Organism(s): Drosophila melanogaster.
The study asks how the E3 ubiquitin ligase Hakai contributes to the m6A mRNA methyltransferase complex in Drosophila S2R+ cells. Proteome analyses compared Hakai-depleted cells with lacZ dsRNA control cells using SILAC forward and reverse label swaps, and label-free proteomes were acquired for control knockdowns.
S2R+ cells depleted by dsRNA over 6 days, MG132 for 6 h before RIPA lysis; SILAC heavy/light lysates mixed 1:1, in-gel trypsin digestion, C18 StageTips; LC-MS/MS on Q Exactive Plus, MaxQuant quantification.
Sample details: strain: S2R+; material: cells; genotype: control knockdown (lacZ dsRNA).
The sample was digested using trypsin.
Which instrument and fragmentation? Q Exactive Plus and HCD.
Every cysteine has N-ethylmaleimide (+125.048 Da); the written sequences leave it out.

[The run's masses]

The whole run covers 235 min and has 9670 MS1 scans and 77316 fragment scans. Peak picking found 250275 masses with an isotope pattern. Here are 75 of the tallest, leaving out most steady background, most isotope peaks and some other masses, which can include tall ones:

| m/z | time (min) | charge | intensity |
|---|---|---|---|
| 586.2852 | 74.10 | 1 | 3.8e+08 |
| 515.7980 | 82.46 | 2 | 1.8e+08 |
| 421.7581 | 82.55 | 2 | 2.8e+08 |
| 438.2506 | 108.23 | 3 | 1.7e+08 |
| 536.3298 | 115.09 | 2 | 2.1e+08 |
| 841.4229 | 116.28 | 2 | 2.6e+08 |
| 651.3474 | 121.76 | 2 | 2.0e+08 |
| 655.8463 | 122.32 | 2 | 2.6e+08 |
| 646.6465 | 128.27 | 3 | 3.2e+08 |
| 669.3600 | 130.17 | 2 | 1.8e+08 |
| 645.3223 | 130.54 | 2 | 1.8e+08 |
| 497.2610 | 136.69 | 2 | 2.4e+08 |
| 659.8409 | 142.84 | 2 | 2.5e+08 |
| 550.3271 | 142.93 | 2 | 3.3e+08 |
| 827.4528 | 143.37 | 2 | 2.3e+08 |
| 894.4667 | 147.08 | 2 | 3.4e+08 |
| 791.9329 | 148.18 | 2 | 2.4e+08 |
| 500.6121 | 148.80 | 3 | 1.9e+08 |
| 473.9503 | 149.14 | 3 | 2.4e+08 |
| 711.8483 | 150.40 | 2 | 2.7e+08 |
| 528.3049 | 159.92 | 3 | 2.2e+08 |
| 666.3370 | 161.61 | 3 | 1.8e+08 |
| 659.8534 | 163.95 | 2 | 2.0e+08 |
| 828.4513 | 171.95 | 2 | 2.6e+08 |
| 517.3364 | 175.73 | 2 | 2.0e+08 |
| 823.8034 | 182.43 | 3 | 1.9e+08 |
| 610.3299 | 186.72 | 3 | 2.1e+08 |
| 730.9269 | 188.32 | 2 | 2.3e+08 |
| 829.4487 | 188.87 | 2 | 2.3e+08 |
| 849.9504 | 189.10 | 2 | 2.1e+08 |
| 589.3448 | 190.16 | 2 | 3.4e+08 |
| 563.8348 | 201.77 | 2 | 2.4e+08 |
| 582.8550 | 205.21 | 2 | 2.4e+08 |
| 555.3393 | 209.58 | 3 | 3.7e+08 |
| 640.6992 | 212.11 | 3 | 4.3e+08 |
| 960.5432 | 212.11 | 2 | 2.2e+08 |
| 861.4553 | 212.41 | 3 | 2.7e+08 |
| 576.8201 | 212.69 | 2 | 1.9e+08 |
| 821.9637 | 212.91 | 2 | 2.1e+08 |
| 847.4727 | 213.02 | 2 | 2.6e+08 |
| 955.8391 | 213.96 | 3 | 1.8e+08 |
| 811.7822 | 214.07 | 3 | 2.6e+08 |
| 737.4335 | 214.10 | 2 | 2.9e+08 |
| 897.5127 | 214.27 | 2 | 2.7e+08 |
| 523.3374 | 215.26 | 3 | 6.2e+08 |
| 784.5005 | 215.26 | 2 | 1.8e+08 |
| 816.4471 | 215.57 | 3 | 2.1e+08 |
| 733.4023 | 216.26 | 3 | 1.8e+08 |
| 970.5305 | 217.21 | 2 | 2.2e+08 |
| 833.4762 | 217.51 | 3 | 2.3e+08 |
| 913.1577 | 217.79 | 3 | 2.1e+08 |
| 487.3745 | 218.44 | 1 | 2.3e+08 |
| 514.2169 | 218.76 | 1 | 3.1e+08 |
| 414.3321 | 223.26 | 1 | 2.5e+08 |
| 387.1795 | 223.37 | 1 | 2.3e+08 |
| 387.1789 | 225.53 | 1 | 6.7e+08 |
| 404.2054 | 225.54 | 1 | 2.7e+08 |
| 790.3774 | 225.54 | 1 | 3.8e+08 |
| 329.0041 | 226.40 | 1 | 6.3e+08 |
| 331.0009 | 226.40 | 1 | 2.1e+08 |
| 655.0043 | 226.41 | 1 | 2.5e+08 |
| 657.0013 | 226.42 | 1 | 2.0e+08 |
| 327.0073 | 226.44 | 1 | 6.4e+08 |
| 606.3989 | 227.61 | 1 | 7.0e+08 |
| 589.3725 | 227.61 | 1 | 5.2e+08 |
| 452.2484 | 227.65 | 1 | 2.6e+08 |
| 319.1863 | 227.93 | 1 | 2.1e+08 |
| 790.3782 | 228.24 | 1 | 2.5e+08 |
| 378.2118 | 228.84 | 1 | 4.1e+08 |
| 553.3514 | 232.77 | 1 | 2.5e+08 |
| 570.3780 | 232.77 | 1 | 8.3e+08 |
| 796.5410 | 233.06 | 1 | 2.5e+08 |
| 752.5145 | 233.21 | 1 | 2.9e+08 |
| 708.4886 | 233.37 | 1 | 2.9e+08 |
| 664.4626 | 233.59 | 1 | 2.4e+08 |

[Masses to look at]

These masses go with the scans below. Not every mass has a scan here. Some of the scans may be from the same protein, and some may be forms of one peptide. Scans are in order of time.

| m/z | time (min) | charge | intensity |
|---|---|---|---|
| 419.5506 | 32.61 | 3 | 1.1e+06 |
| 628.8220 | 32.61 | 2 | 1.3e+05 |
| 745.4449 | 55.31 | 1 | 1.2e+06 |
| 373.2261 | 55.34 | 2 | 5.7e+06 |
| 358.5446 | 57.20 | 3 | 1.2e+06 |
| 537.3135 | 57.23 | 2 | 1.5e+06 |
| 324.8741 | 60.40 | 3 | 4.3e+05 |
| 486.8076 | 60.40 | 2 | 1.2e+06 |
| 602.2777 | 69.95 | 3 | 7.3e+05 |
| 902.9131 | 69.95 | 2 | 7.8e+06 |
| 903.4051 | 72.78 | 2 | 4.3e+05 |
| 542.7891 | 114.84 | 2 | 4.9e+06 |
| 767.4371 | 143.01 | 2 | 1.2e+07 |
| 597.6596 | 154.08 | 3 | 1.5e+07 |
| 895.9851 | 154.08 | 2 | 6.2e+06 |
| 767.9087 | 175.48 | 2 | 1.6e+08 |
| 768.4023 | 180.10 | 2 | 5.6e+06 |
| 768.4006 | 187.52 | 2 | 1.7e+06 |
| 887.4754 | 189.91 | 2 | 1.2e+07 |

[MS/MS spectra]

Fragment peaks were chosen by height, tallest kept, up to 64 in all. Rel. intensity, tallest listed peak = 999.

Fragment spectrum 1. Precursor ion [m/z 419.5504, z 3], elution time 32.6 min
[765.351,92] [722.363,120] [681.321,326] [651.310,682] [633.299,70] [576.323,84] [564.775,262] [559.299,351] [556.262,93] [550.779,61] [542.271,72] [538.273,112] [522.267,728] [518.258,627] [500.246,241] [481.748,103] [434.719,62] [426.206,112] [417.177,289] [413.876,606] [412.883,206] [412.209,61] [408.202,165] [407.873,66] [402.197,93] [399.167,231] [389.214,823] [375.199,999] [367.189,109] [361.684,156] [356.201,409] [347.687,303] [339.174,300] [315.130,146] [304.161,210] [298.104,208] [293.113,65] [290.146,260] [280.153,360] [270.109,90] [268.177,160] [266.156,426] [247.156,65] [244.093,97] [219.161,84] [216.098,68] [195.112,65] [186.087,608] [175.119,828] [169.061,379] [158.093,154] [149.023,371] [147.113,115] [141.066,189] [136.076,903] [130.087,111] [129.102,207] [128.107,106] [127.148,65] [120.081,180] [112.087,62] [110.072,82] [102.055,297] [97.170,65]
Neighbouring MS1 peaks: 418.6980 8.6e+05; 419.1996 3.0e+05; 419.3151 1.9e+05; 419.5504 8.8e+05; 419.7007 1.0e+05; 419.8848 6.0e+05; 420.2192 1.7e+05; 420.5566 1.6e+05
Peak labels:
y1 +R: 175.119
y2 +D: 290.146
y3 +V: 389.214
y3(2+): 195.112
y4 +E: 518.258
y5 +Y: 681.321
y8(2+) +RYQ: 564.775
b4: 576.323
b6(2+) +YE: 434.719
y1-17: 158.093
y4-18: 500.246
y8-17(2+): 556.262
b2-17: 268.177
b4-17: 559.299
b4-17(2+): 280.153
b5-17: 722.363
b5-17(2+): 361.684
b6-17(2+): 426.206
precursor-17(3+): 413.876
int YE: 293.113
E immonium: 102.055
R-17 immonium: 112.087
Y immonium: 136.076
Putative peptide: KRYQYEVDR [very high, 99%]
Protein: Kinesin heavy chain (Khc, P17210)
Apparently also in the isolation window: ANEFAER/2 at m/z 418.70, with b2 186.087, y2 304.161, b3 315.130, y3 375.199, y4 522.267, y5 651.310, y6 765.351

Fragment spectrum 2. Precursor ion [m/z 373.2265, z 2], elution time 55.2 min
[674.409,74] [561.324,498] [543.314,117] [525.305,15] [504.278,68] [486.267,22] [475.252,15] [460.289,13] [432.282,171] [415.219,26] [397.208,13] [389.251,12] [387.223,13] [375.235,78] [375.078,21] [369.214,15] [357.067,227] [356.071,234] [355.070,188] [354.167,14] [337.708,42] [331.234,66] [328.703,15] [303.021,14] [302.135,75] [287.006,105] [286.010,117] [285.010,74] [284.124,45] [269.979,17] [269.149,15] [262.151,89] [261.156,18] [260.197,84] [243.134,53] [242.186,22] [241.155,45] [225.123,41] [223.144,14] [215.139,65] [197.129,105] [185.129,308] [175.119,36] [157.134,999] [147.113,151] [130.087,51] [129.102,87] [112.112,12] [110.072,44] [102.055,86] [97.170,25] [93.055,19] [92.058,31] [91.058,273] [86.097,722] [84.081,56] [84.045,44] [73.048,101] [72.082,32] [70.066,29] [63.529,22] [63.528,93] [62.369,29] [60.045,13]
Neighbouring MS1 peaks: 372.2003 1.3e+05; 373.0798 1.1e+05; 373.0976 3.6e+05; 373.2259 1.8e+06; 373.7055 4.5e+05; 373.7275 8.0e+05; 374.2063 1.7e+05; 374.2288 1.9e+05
Peak labels:
y1 +K: 147.113
y2 +L: 260.197
y3 +A: 331.234
y4 +T: 432.282
y5 +E: 561.324
y6 +L: 674.409
y6(2+): 337.708
b2 +AL: 185.129
b4 +ET: 415.219
y1-18: 129.102
y1-17: 130.087
y2-18: 242.186
y5-18: 543.314
y6-18(2+): 328.703
b4-18: 397.208
a2: 157.134
a4: 387.223
int LE-28: 215.139
int LE-18: 225.123
int LE: 243.134
int ETA-18: 284.124
int ETA: 302.135
E-18 immonium: 84.045
K-17 immonium: 84.081
L/I immonium: 86.097
E immonium: 102.055
Putative peptide: ALETALK [high, 95%]
Protein: Kinesin heavy chain (Khc, P17210)

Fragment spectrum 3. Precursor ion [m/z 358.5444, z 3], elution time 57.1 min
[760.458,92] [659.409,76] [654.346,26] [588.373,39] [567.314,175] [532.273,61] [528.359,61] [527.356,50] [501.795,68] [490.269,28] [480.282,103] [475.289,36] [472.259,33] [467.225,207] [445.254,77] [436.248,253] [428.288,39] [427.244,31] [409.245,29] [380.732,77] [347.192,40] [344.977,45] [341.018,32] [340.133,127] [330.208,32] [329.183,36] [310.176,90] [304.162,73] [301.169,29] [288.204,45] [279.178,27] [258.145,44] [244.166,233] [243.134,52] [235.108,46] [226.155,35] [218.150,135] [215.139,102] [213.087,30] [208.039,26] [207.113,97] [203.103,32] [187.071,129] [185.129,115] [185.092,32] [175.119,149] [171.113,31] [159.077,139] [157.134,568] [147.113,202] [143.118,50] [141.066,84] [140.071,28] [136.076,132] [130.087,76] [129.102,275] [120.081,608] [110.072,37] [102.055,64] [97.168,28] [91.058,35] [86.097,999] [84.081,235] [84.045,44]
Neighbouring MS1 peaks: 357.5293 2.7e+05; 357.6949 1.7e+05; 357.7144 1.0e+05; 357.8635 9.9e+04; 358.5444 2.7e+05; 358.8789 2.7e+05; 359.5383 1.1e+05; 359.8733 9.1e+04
Relative to scan 2, the neutral mass is about 328.17 Da heavier. The peaks in common include scan 2's b2 and y1. Moved by the same mass, divided by the ion's charge: scan 2's y2 to 588.373 (y5 here), y3 to 659.409 (y6 here), y4 to 760.458 (y7 here), y6(2+) to 501.795 (y9(2+) here).
Peak labels:
y1 +K: 147.113
y2 +A: 218.150
y3 +E: 347.192
y4 +K: 475.289
y5 +L: 588.373
y6 +A: 659.409
y6(2+): 330.208
y7 +T: 760.458
y7(2+): 380.732
y8(2+) +E: 445.254
y9(2+) +L: 501.795
b2 +AL: 185.129
y1-18: 129.102
y1-17: 130.087
y3-18: 329.183
y8-18(2+): 436.248
a2: 157.134
int LE-28: 215.139
int LE: 243.134
int KE: 258.145
E-18 immonium: 84.045
K-17 immonium: 84.081
L/I immonium: 86.097
E immonium: 102.055
Putative peptide: ALETALKEAK [very high, 99%]
Protein: Kinesin heavy chain (Khc, P17210)

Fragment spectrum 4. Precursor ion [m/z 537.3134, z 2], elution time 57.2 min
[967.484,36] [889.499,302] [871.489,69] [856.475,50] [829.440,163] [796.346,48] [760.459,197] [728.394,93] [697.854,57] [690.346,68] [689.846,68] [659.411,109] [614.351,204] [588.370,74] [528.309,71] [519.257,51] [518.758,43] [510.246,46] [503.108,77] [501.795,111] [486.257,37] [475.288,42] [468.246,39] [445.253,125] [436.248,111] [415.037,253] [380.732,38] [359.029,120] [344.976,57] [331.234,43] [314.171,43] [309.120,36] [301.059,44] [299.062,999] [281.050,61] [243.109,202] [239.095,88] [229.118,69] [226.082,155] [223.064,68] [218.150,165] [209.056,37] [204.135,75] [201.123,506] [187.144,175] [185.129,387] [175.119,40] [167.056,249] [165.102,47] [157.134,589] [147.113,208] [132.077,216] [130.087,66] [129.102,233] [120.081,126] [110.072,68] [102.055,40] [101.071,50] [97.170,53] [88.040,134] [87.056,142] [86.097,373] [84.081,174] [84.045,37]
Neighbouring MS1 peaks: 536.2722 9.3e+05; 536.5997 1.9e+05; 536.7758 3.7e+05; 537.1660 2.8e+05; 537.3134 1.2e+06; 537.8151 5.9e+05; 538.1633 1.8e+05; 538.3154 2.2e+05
Same neutral mass as scan 3, at another charge and at about the same time. Shared peaks include that scan's y2, y4, y5, y6, y7, y7(2+), y8(2+) and y9(2+).
Peak labels:
y1 +K: 147.113
y2 +A: 218.150
y4 +KE: 475.288
y5 +L: 588.370
y6 +A: 659.411
y7 +T: 760.459
y7(2+): 380.732
y8 +E: 889.499
y8(2+): 445.253
y9(2+) +L: 501.795
b2 +AL: 185.129
b3 +E: 314.171
b5 +TA: 486.257
b8 +LKE: 856.475
y1-18: 129.102
y1-17: 130.087
y2-17: 201.123
y8-18: 871.489
y8-18(2+): 436.248
b5-18: 468.246
a2: 157.134
precursor-18(2+): 528.309
E-18 immonium: 84.045
K-17 immonium: 84.081
L/I immonium: 86.097
E immonium: 102.055
Putative peptide: ALETALKEAK [very high, 99%]
Protein: Kinesin heavy chain (Khc, P17210)
Apparently also in the isolation window: NQTNPADALK/2 at m/z 536.28, with b2 243.109, y3 331.234, y6 614.351, y7 728.394, y8 829.440

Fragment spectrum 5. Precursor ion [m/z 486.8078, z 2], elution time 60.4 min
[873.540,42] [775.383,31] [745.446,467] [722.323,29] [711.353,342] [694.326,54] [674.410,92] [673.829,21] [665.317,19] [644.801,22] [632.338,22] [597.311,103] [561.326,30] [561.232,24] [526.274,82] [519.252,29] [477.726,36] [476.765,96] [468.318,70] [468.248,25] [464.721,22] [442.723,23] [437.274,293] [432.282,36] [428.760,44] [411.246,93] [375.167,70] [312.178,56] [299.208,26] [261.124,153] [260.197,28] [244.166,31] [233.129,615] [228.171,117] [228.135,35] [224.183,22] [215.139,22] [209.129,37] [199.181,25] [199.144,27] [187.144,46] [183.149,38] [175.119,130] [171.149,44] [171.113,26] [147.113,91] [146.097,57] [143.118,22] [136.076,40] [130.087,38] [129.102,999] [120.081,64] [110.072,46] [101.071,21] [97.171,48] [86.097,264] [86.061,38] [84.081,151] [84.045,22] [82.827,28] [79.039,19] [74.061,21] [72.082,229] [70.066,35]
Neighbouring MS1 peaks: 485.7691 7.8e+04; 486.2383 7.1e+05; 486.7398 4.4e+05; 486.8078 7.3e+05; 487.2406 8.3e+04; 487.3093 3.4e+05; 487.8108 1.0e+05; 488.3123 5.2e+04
Against scan 2, the neutral mass is about 227.16 Da heavier. The peaks in common include scan 2's y1, y2, y4, y5 and y6.
Peak labels:
y1 +K: 147.113
y2 +L: 260.197
y4 +TA: 432.282
y5 +E: 561.326
y6 +L: 674.410
y7 +A: 745.446
y8 +K: 873.540
y8(2+): 437.274
b2 +VK: 228.171
b3 +A: 299.208
y1-18: 129.102
y1-17: 130.087
y8-17(2+): 428.760
V immonium: 72.082
T immonium: 74.061
E-18 immonium: 84.045
K-17 immonium: 84.081
L/I immonium: 86.097
Putative peptide: VKALETALK [very high, 99%]
Protein: Kinesin heavy chain (Khc, P17210)

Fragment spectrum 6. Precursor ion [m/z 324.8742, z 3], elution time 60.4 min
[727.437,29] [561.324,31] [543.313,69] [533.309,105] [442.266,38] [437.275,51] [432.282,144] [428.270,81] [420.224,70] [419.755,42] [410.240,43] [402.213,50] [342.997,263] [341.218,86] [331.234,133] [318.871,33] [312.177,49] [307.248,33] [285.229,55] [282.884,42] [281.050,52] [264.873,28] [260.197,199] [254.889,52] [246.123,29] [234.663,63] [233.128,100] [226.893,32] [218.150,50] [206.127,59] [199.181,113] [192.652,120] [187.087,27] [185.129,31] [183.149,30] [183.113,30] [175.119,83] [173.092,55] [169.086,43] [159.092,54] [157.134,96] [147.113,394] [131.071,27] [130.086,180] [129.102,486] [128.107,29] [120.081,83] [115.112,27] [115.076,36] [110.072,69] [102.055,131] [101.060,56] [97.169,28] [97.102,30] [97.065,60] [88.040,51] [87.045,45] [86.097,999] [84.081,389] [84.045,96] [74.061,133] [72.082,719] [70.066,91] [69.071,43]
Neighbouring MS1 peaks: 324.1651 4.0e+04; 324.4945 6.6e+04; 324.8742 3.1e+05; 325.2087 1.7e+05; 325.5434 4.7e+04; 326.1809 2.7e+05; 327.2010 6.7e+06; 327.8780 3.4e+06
The same neutral mass as scan 5, at another charge and at about the same time. Shared peaks include that scan's y1, y2, y4, y5 and y8(2+).
Peak labels:
y1 +K: 147.113
y1(2+): 74.061
y2 +L: 260.197
y3 +A: 331.234
y4 +T: 432.282
y5 +E: 561.324
y8(2+) +KAL: 437.275
y1-18: 129.102
y1-17: 130.086
y5-18: 543.313
y7-18: 727.437
y8-18(2+): 428.270
precursor-18(3+): 318.871
int AL-28: 157.134
int TA: 173.092
int AL: 185.129
int KALE: 442.266
V immonium: 72.082
E-18 immonium: 84.045
K-17 immonium: 84.081
L/I immonium: 86.097
E immonium: 102.055
Putative peptide: VKALETALK [very high, 99%]
Protein: Kinesin heavy chain (Khc, P17210)

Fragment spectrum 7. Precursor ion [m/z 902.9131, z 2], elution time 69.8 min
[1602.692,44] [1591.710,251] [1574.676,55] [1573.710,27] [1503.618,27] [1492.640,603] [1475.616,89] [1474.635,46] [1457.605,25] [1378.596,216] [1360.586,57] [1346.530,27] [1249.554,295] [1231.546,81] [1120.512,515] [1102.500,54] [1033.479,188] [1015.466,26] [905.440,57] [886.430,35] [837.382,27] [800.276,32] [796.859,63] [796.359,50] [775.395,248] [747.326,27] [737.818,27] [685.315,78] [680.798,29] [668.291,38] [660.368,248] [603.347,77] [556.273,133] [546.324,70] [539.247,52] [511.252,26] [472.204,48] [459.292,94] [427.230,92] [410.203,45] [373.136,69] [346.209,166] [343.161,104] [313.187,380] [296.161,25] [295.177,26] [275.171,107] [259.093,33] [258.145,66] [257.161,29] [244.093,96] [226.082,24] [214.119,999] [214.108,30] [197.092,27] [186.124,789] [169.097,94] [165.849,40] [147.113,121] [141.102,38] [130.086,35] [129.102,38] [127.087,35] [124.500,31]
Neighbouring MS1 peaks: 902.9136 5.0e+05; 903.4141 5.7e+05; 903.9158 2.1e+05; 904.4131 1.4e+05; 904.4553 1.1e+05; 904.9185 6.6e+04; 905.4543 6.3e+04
Peak labels:
y1 +K: 147.113
y2 +Q: 275.171
y3 +A: 346.209
y4 +L: 459.292
y5 +S: 546.324
y6 +G: 603.347
y7 +G: 660.368
y8 +D: 775.395
y10 +EE: 1033.479
y11 +S: 1120.512
y12 +E: 1249.554
y13 +E: 1378.596
y14 +N: 1492.640
y15 +V: 1591.710
y15(2+): 796.359
b2 +NV: 214.119
b3 +V: 313.187
b4 +N: 427.230
b5 +E: 556.273
b6 +E: 685.315
b13: 1346.530
y1-18: 129.102
y1-17: 130.086
y2-18: 257.161
y2-17: 258.145
y9-18: 886.430
y10-18: 1015.466
y11-18: 1102.500
y12-18: 1231.546
y13-18: 1360.586
y13-18(2+): 680.798
y14-18: 1474.635
y14-17: 1475.616
y14-18(2+): 737.818
y15-18: 1573.710
y15-17: 1574.676
y16-17(2+): 837.382
b2-17: 197.092
b3-18: 295.177
b3-17: 296.161
b4-17: 410.203
b5-17: 539.247
b6-17: 668.291
a2: 186.124
int NE-18: 226.082
int NE: 244.093
int EE: 259.093
int VNE: 343.161
int NEE: 373.136
int VNEE: 472.204
y15(2+)+i: 796.859
Putative peptide: NVVNEESEEDGGSLAQK [very high, 99%]
Protein: Kinesin heavy chain (Khc, P17210)

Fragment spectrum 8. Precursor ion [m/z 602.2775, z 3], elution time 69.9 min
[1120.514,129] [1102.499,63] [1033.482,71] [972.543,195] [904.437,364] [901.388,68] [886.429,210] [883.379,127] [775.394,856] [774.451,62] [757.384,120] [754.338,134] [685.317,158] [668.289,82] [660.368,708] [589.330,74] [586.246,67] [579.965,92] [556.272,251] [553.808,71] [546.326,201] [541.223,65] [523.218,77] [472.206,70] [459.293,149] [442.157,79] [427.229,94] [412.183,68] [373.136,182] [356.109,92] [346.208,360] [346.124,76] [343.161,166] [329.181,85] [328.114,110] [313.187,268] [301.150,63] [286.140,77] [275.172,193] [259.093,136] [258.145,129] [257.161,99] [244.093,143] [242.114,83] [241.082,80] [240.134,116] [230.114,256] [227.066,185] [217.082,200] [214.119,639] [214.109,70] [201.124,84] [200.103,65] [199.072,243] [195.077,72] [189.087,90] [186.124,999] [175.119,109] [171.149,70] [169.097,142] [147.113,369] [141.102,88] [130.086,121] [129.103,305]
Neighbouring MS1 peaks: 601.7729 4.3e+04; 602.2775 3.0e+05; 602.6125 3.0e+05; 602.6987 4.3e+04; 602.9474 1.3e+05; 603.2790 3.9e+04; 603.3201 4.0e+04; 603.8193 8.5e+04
Same neutral mass as scan 7, at another charge and at about the same time. Shared peaks include scan 7's y2, y3, y4, y5, y7, y8, y10 and y11.
Peak labels:
y1 +K: 147.113
y2 +Q: 275.172
y3 +A: 346.208
y4 +L: 459.293
y5 +S: 546.326
y7 +GG: 660.368
y8 +D: 775.394
y9 +E: 904.437
y10 +E: 1033.482
y11 +S: 1120.514
b2 +NV: 214.119
b3 +V: 313.187
b4 +N: 427.229
b5 +E: 556.272
b6 +E: 685.317
b8 +SE: 901.388
y1-18: 129.103
y1-17: 130.086
y2-18: 257.161
y2-17: 258.145
y3-17: 329.181
y8-18: 757.384
y9-18: 886.429
y11-18: 1102.499
b6-17: 668.289
b7-18: 754.338
b8-18: 883.379
a2: 186.124
int ES-28: 189.087
int ES-18: 199.072
int AQ: 200.103
int SL: 201.124
int ES: 217.082
int EE-18: 241.082
int NE: 244.093
int EE: 259.093
int EES-18: 328.114
int VNE: 343.161
int EES: 346.124
int NEE: 373.136
int VNEE: 472.206
Putative peptide: NVVNEESEEDGGSLAQK [very high, 99%]
Protein: Kinesin heavy chain (Khc, P17210)

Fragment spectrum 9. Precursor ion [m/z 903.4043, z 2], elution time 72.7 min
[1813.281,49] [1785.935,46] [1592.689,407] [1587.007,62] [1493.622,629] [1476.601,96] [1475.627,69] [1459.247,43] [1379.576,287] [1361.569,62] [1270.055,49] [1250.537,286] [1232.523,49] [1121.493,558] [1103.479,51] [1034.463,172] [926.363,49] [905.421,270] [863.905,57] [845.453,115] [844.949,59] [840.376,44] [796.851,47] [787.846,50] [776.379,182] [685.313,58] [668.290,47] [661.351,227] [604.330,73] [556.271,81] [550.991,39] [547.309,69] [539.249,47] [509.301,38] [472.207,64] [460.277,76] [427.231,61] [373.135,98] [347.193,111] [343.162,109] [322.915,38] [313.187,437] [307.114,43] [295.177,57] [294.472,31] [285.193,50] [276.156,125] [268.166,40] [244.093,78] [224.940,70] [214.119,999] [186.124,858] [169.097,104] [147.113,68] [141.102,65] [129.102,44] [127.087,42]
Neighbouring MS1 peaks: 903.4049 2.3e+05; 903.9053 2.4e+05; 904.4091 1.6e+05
Compared with scan 7, the neutral mass is about 0.98 Da heavier. The peaks in common include that scan's b2, b3, b4, b5, b6 and y1. Moved by the same mass: scan 7's y2 to 276.156, y3 to 347.193, y4 to 460.277, y5 to 547.309, y6 to 604.330.
Peak labels:
y1 +K: 147.113
y2 +Q[Deamidated]: 276.156
y3 +A: 347.193
y4 +L: 460.277
y5 +S: 547.309
y6 +G: 604.330
y7 +G: 661.351
y8 +D: 776.379
y9 +E: 905.421
y10 +E: 1034.463
y11 +S: 1121.493
y12 +E: 1250.537
y13 +E: 1379.576
y14 +N: 1493.622
y15 +V: 1592.689
y15(2+): 796.851
b2 +NV: 214.119
b3 +V: 313.187
b4 +N: 427.231
b5 +E: 556.271
b6 +E: 685.313
y1-18: 129.102
y11-18: 1103.479
y12-18: 1232.523
y13-18: 1361.569
y14-17: 1476.601
y15-18(2+): 787.846
b3-18: 295.177
b5-17: 539.249
b6-17: 668.290
a2: 186.124
a3: 285.193
int NE: 244.093
int VNE: 343.162
int NEE: 373.135
int VNEE: 472.207
Putative peptide: NVVNEESEEDGGSLAQ[Deamidated]K [very high, 99%]
Protein: Kinesin heavy chain (Khc, P17210)

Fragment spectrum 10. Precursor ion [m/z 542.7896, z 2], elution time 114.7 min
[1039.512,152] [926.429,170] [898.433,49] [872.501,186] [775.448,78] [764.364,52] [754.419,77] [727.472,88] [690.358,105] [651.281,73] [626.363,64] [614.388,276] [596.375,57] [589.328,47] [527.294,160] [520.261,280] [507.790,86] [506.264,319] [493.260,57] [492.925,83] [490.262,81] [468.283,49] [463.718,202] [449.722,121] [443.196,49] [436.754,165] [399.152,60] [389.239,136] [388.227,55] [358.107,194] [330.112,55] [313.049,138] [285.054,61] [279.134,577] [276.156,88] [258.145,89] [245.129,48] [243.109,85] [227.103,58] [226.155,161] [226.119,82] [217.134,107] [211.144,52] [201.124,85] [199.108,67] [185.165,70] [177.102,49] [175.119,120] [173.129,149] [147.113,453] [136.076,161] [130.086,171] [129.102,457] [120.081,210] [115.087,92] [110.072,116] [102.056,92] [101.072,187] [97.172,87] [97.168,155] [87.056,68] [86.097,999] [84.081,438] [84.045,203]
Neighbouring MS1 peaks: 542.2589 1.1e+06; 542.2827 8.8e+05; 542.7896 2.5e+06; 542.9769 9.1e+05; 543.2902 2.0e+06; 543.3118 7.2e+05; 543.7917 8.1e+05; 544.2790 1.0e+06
Peak labels:
y1 +K: 147.113
y2 +E: 276.156
y3 +L: 389.239
y5 +PK: 614.388
y6 +L: 727.472
b2 +CE: 358.107
y1-18: 129.102
y1-17: 130.086
y2-18: 258.145
y5-18: 596.375
a2: 330.112
a3: 443.196
int ELPK: 468.283
E-18 immonium: 84.045
K-17 immonium: 84.081
L/I immonium: 86.097
E immonium: 102.056
Putative peptide: CELPKLEK [very high, 99%]
Protein: Kinesin heavy chain (Khc, P17210)

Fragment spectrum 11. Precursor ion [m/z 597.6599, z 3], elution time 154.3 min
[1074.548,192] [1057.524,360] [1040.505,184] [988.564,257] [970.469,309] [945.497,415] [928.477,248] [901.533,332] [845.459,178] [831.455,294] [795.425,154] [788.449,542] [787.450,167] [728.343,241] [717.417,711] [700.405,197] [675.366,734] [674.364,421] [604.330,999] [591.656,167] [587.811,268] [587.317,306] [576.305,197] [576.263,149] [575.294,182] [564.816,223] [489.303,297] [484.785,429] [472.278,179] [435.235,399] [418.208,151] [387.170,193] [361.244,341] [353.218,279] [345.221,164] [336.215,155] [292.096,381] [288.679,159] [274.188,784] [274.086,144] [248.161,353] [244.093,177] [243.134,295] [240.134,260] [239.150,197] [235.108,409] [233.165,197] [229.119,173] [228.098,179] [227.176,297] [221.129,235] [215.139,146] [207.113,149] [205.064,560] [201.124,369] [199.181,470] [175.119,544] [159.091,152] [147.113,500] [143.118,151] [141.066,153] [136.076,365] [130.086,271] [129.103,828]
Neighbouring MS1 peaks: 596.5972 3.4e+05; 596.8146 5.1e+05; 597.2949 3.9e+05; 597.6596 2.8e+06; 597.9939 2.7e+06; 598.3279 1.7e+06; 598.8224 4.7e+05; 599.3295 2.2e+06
Peak labels:
y1 +K: 147.113
y2 +T: 248.161
y3 +L: 361.244
y4 +Q: 489.303
y5 +D: 604.330
y7 +NL: 831.455
y8 +N: 945.497
b9: 1074.548
y1-18: 129.103
y1-17: 130.086
y4-17: 472.278
y8-17: 928.477
b2-18: 239.150
b2-17: 240.134
b3-17: 353.218
b5-17: 587.317
b6-17: 700.405
b9-17: 1057.524
precursor-18(3+): 591.656
Putative peptide: QKISFLENNLDQLTK [very high, 99%]
Protein: Kinesin heavy chain (Khc, P17210)

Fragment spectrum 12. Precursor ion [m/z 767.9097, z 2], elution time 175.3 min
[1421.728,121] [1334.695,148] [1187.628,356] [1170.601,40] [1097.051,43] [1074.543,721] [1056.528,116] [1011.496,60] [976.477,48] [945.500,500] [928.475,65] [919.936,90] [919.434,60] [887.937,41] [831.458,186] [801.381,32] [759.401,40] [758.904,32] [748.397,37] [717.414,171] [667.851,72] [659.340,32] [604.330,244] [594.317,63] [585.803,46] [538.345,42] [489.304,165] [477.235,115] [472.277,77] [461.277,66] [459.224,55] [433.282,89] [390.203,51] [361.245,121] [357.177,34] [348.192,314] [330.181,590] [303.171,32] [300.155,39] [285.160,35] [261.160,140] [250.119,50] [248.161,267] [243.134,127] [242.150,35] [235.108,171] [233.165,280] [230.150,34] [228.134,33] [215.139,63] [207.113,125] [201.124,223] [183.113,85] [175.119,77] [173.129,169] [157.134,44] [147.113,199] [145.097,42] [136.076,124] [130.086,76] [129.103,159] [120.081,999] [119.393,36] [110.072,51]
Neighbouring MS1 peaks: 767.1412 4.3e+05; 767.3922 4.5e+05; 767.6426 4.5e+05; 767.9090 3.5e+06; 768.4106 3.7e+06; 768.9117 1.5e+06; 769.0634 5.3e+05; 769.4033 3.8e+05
Against scan 11, this peptide measures about 256.15 Da lighter. Shared peaks include that scan's y1, y2, y3, y4, y5, y7 and y8.
Peak labels:
y1 +K: 147.113
y2 +T: 248.161
y3 +L: 361.245
y4 +Q: 489.304
y5 +D: 604.330
y6 +L: 717.414
y7 +N: 831.458
y8 +N: 945.500
y9 +E: 1074.543
y10 +L: 1187.628
y10(2+): 594.317
y11 +F: 1334.695
y11(2+): 667.851
y12 +S: 1421.728
b2 +IS: 201.124
b3 +F: 348.192
b4 +L: 461.277
y1-18: 129.103
y1-17: 130.086
y2-18: 230.150
y4-17: 472.277
y8-17: 928.475
y9-18: 1056.528
y10-17: 1170.601
y10-17(2+): 585.803
y11-17(2+): 659.340
b2-18: 183.113
b3-18: 330.181
b7-17: 801.381
a2: 173.129
a4: 433.282
precursor-18(2+): 758.904
precursor-17(2+): 759.401
int SF-28: 207.113
int LT: 215.139
int NL: 228.134
int FL-28: 233.165
int SF: 235.108
int QL: 242.150
int LE: 243.134
int FL: 261.160
int LEN: 357.177
int FLE: 390.203
int SFLE: 477.235
F immonium: 120.081
Putative peptide: ISFLENNLDQLTK [very high, 99%]
Protein: Kinesin heavy chain (Khc, P17210)

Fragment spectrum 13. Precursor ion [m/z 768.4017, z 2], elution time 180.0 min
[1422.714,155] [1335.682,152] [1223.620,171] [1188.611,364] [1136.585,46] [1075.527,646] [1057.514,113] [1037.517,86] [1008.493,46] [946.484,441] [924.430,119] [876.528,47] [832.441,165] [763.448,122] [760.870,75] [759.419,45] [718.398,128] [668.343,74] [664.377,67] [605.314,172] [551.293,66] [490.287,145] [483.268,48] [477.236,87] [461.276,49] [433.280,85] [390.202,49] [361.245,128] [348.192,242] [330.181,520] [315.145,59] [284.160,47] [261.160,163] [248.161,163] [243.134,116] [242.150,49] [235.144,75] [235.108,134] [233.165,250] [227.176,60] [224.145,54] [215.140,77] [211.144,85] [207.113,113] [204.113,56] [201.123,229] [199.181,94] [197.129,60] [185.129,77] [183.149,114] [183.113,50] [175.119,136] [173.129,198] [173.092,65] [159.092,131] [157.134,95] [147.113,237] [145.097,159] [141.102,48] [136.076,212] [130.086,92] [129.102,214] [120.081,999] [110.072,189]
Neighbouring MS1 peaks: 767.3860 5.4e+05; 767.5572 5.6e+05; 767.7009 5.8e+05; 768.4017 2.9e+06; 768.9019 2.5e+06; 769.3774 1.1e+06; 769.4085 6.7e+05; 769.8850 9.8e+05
Compared with scan 12, the neutral mass is about 0.98 Da heavier. Recurring here: scan 12's b2, b3, b4, y1, y2 and y3. Moved by the same mass: scan 12's y4 to 490.287, y5 to 605.314, y6 to 718.398, y7 to 832.441, y8 to 946.484.
Peak labels:
y1 +K: 147.113
y2 +T: 248.161
y3 +L: 361.245
y4 +Q[Deamidated]: 490.287
y5 +D: 605.314
y6 +L: 718.398
y7 +N: 832.441
y8 +N: 946.484
y9 +E: 1075.527
y10 +L: 1188.611
y11 +F: 1335.682
y11(2+): 668.343
y12 +S: 1422.714
b2 +IS: 201.123
b3 +F: 348.192
b4 +L: 461.276
y1-18: 129.102
y1-17: 130.086
y9-18: 1057.514
b2-18: 183.113
b3-18: 330.181
a2: 173.129
a4: 433.280
int LT-18: 197.129
int SF-28: 207.113
int LT: 215.140
int FL-28: 233.165
int SF: 235.108
int LE: 243.134
int FL: 261.160
int FLE: 390.202
int SFLE: 477.236
F immonium: 120.081
Putative peptide: ISFLENNLDQ[Deamidated]LTK [very high, 99%]
Protein: Kinesin heavy chain (Khc, P17210)

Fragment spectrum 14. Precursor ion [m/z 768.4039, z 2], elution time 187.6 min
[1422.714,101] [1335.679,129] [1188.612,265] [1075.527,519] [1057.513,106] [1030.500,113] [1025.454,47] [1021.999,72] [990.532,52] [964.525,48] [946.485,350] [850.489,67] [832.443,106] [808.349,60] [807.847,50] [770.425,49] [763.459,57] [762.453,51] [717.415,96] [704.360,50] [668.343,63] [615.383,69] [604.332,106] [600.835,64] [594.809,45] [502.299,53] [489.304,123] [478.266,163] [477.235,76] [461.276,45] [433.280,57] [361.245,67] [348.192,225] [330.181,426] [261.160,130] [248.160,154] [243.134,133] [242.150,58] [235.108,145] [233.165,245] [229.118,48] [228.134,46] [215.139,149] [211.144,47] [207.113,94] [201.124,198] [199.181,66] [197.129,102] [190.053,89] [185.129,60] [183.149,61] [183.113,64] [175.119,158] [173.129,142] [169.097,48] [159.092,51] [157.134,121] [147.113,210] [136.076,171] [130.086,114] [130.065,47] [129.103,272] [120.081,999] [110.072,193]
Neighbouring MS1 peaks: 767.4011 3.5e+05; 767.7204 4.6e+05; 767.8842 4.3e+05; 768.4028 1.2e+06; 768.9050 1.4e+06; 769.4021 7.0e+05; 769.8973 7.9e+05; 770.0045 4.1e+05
The same precursor as scan 13, but 8 min later. A modification may sit on another residue here, which would move the fragments between the two sites. Recurring here: scan 13's y3, y7, y8, y9, y10, y11, y11(2+) and y12.
Peak labels:
y1 +K: 147.113
y2 +T: 248.160
y3 +L: 361.245
y4 +Q: 489.304
y5 +D: 604.332
y6 +L: 717.415
y7 +N[Deamidated]: 832.443
y8 +N: 946.485
y9 +E: 1075.527
y10 +L: 1188.612
y10(2+): 594.809
y11 +F: 1335.679
y11(2+): 668.343
y12 +S: 1422.714
b2 +IS: 201.124
b3 +F: 348.192
b4 +L: 461.276
b6 +EN: 704.360
y1-18: 129.103
y1-17: 130.086
y9-18: 1057.513
b2-18: 183.113
b3-18: 330.181
a2: 173.129
a4: 433.280
int LT-18: 197.129
int SF-28: 207.113
int LT: 215.139
int N[Deamidated]L: 229.118
int FL-28: 233.165
int SF: 235.108
int QL: 242.150
int LE: 243.134
int FL: 261.160
int SFLE: 477.235
F immonium: 120.081
Putative peptide: ISFLENN[Deamidated]LDQLTK [very high, 98%]
Protein: Kinesin heavy chain (Khc, P17210)

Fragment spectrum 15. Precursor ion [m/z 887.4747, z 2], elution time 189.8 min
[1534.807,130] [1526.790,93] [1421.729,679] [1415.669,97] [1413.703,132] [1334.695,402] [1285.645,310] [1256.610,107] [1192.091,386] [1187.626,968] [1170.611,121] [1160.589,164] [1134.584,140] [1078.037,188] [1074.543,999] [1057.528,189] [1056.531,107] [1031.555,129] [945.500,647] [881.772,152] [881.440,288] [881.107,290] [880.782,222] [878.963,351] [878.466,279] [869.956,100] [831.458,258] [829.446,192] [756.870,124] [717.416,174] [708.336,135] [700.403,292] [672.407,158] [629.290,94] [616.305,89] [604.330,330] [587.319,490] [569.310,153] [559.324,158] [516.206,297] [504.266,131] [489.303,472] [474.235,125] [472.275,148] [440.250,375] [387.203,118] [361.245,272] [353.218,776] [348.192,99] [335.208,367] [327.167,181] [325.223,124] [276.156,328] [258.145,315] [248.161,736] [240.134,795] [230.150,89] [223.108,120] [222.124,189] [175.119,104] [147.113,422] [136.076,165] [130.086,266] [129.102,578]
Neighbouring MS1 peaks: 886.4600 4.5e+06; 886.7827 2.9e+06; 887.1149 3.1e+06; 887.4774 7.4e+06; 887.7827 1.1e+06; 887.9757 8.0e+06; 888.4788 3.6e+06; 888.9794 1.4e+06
Relative to scan 11, the neutral mass is about 17.02 Da lighter. Recurring here: scan 11's y1, y2, y3, y4, y5, y7 and y8. Moved by the same mass: scan 11's b9 to 1057.528.
Peak labels:
y1 +K: 147.113
y2 +T: 248.161
y3 +L: 361.245
y4 +Q: 489.303
y5 +D: 604.330
y6 +L: 717.416
y7 +N: 831.458
y8 +N: 945.500
y9 +E: 1074.543
y10 +L: 1187.626
y11 +F: 1334.695
y12 +S: 1421.729
y13 +I: 1534.807
b2 +[Gln->pyro-Glu]-QK: 240.134
b3 +I: 353.218
b4 +S: 440.250
b5 +F: 587.319
b6 +L: 700.403
b7 +E: 829.446
b9 +NN: 1057.528
b10 +L: 1170.611
b11 +D: 1285.645
b12 +Q: 1413.703
b13 +L: 1526.790
y1-18: 129.102
y1-17: 130.086
y2-18: 230.150
y4-17: 472.275
y9-18: 1056.531
b2-18: 222.124
b2-17: 223.108
b3-18: 335.208
b5-18: 569.310
a3: 325.223
a5: 559.324
a6: 672.407
precursor-18(2+): 878.466
precursor-17(2+): 878.963
int ISF: 348.192
Putative peptide: [Gln->pyro-Glu]-QKISFLENNLDQLTK [very high, 99%]
Protein: Kinesin heavy chain (Khc, P17210)

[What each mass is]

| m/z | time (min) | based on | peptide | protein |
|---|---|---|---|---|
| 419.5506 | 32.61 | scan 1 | KRYQYEVDR | Khc |
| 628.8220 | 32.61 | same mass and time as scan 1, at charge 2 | KRYQYEVDR | Khc |
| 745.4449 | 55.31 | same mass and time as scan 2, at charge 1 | ALETALK | Khc |
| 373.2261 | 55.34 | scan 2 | ALETALK | Khc |
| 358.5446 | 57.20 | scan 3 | ALETALKEAK | Khc |
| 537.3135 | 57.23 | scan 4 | ALETALKEAK | Khc |
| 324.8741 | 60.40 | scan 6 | VKALETALK | Khc |
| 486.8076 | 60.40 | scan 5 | VKALETALK | Khc |
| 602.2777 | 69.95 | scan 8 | NVVNEESEEDGGSLAQK | Khc |
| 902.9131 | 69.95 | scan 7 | NVVNEESEEDGGSLAQK | Khc |
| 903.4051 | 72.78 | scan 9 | NVVNEESEEDGGSLAQ[Deamidated]K | Khc |
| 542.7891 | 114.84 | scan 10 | CELPKLEK | Khc |
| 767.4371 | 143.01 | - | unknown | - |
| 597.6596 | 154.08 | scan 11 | QKISFLENNLDQLTK | Khc |
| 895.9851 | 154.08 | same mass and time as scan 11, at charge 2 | QKISFLENNLDQLTK | Khc |
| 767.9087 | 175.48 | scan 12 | ISFLENNLDQLTK | Khc |
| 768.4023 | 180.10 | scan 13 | ISFLENNLDQ[Deamidated]LTK | Khc |
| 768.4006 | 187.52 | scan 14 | ISFLENN[Deamidated]LDQLTK | Khc |
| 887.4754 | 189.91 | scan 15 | [Gln->pyro-Glu]-QKISFLENNLDQLTK | Khc |

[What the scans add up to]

- Scans 1, 2, 3, 4, 5, 6, 7, 8, 9, 10, 11, 12, 13, 14 and 15: 8 peptides of Kinesin heavy chain (Khc, P17210). These scans cover residues 835-866, 880-887, 896-907 and 915-923 of its 975 residues.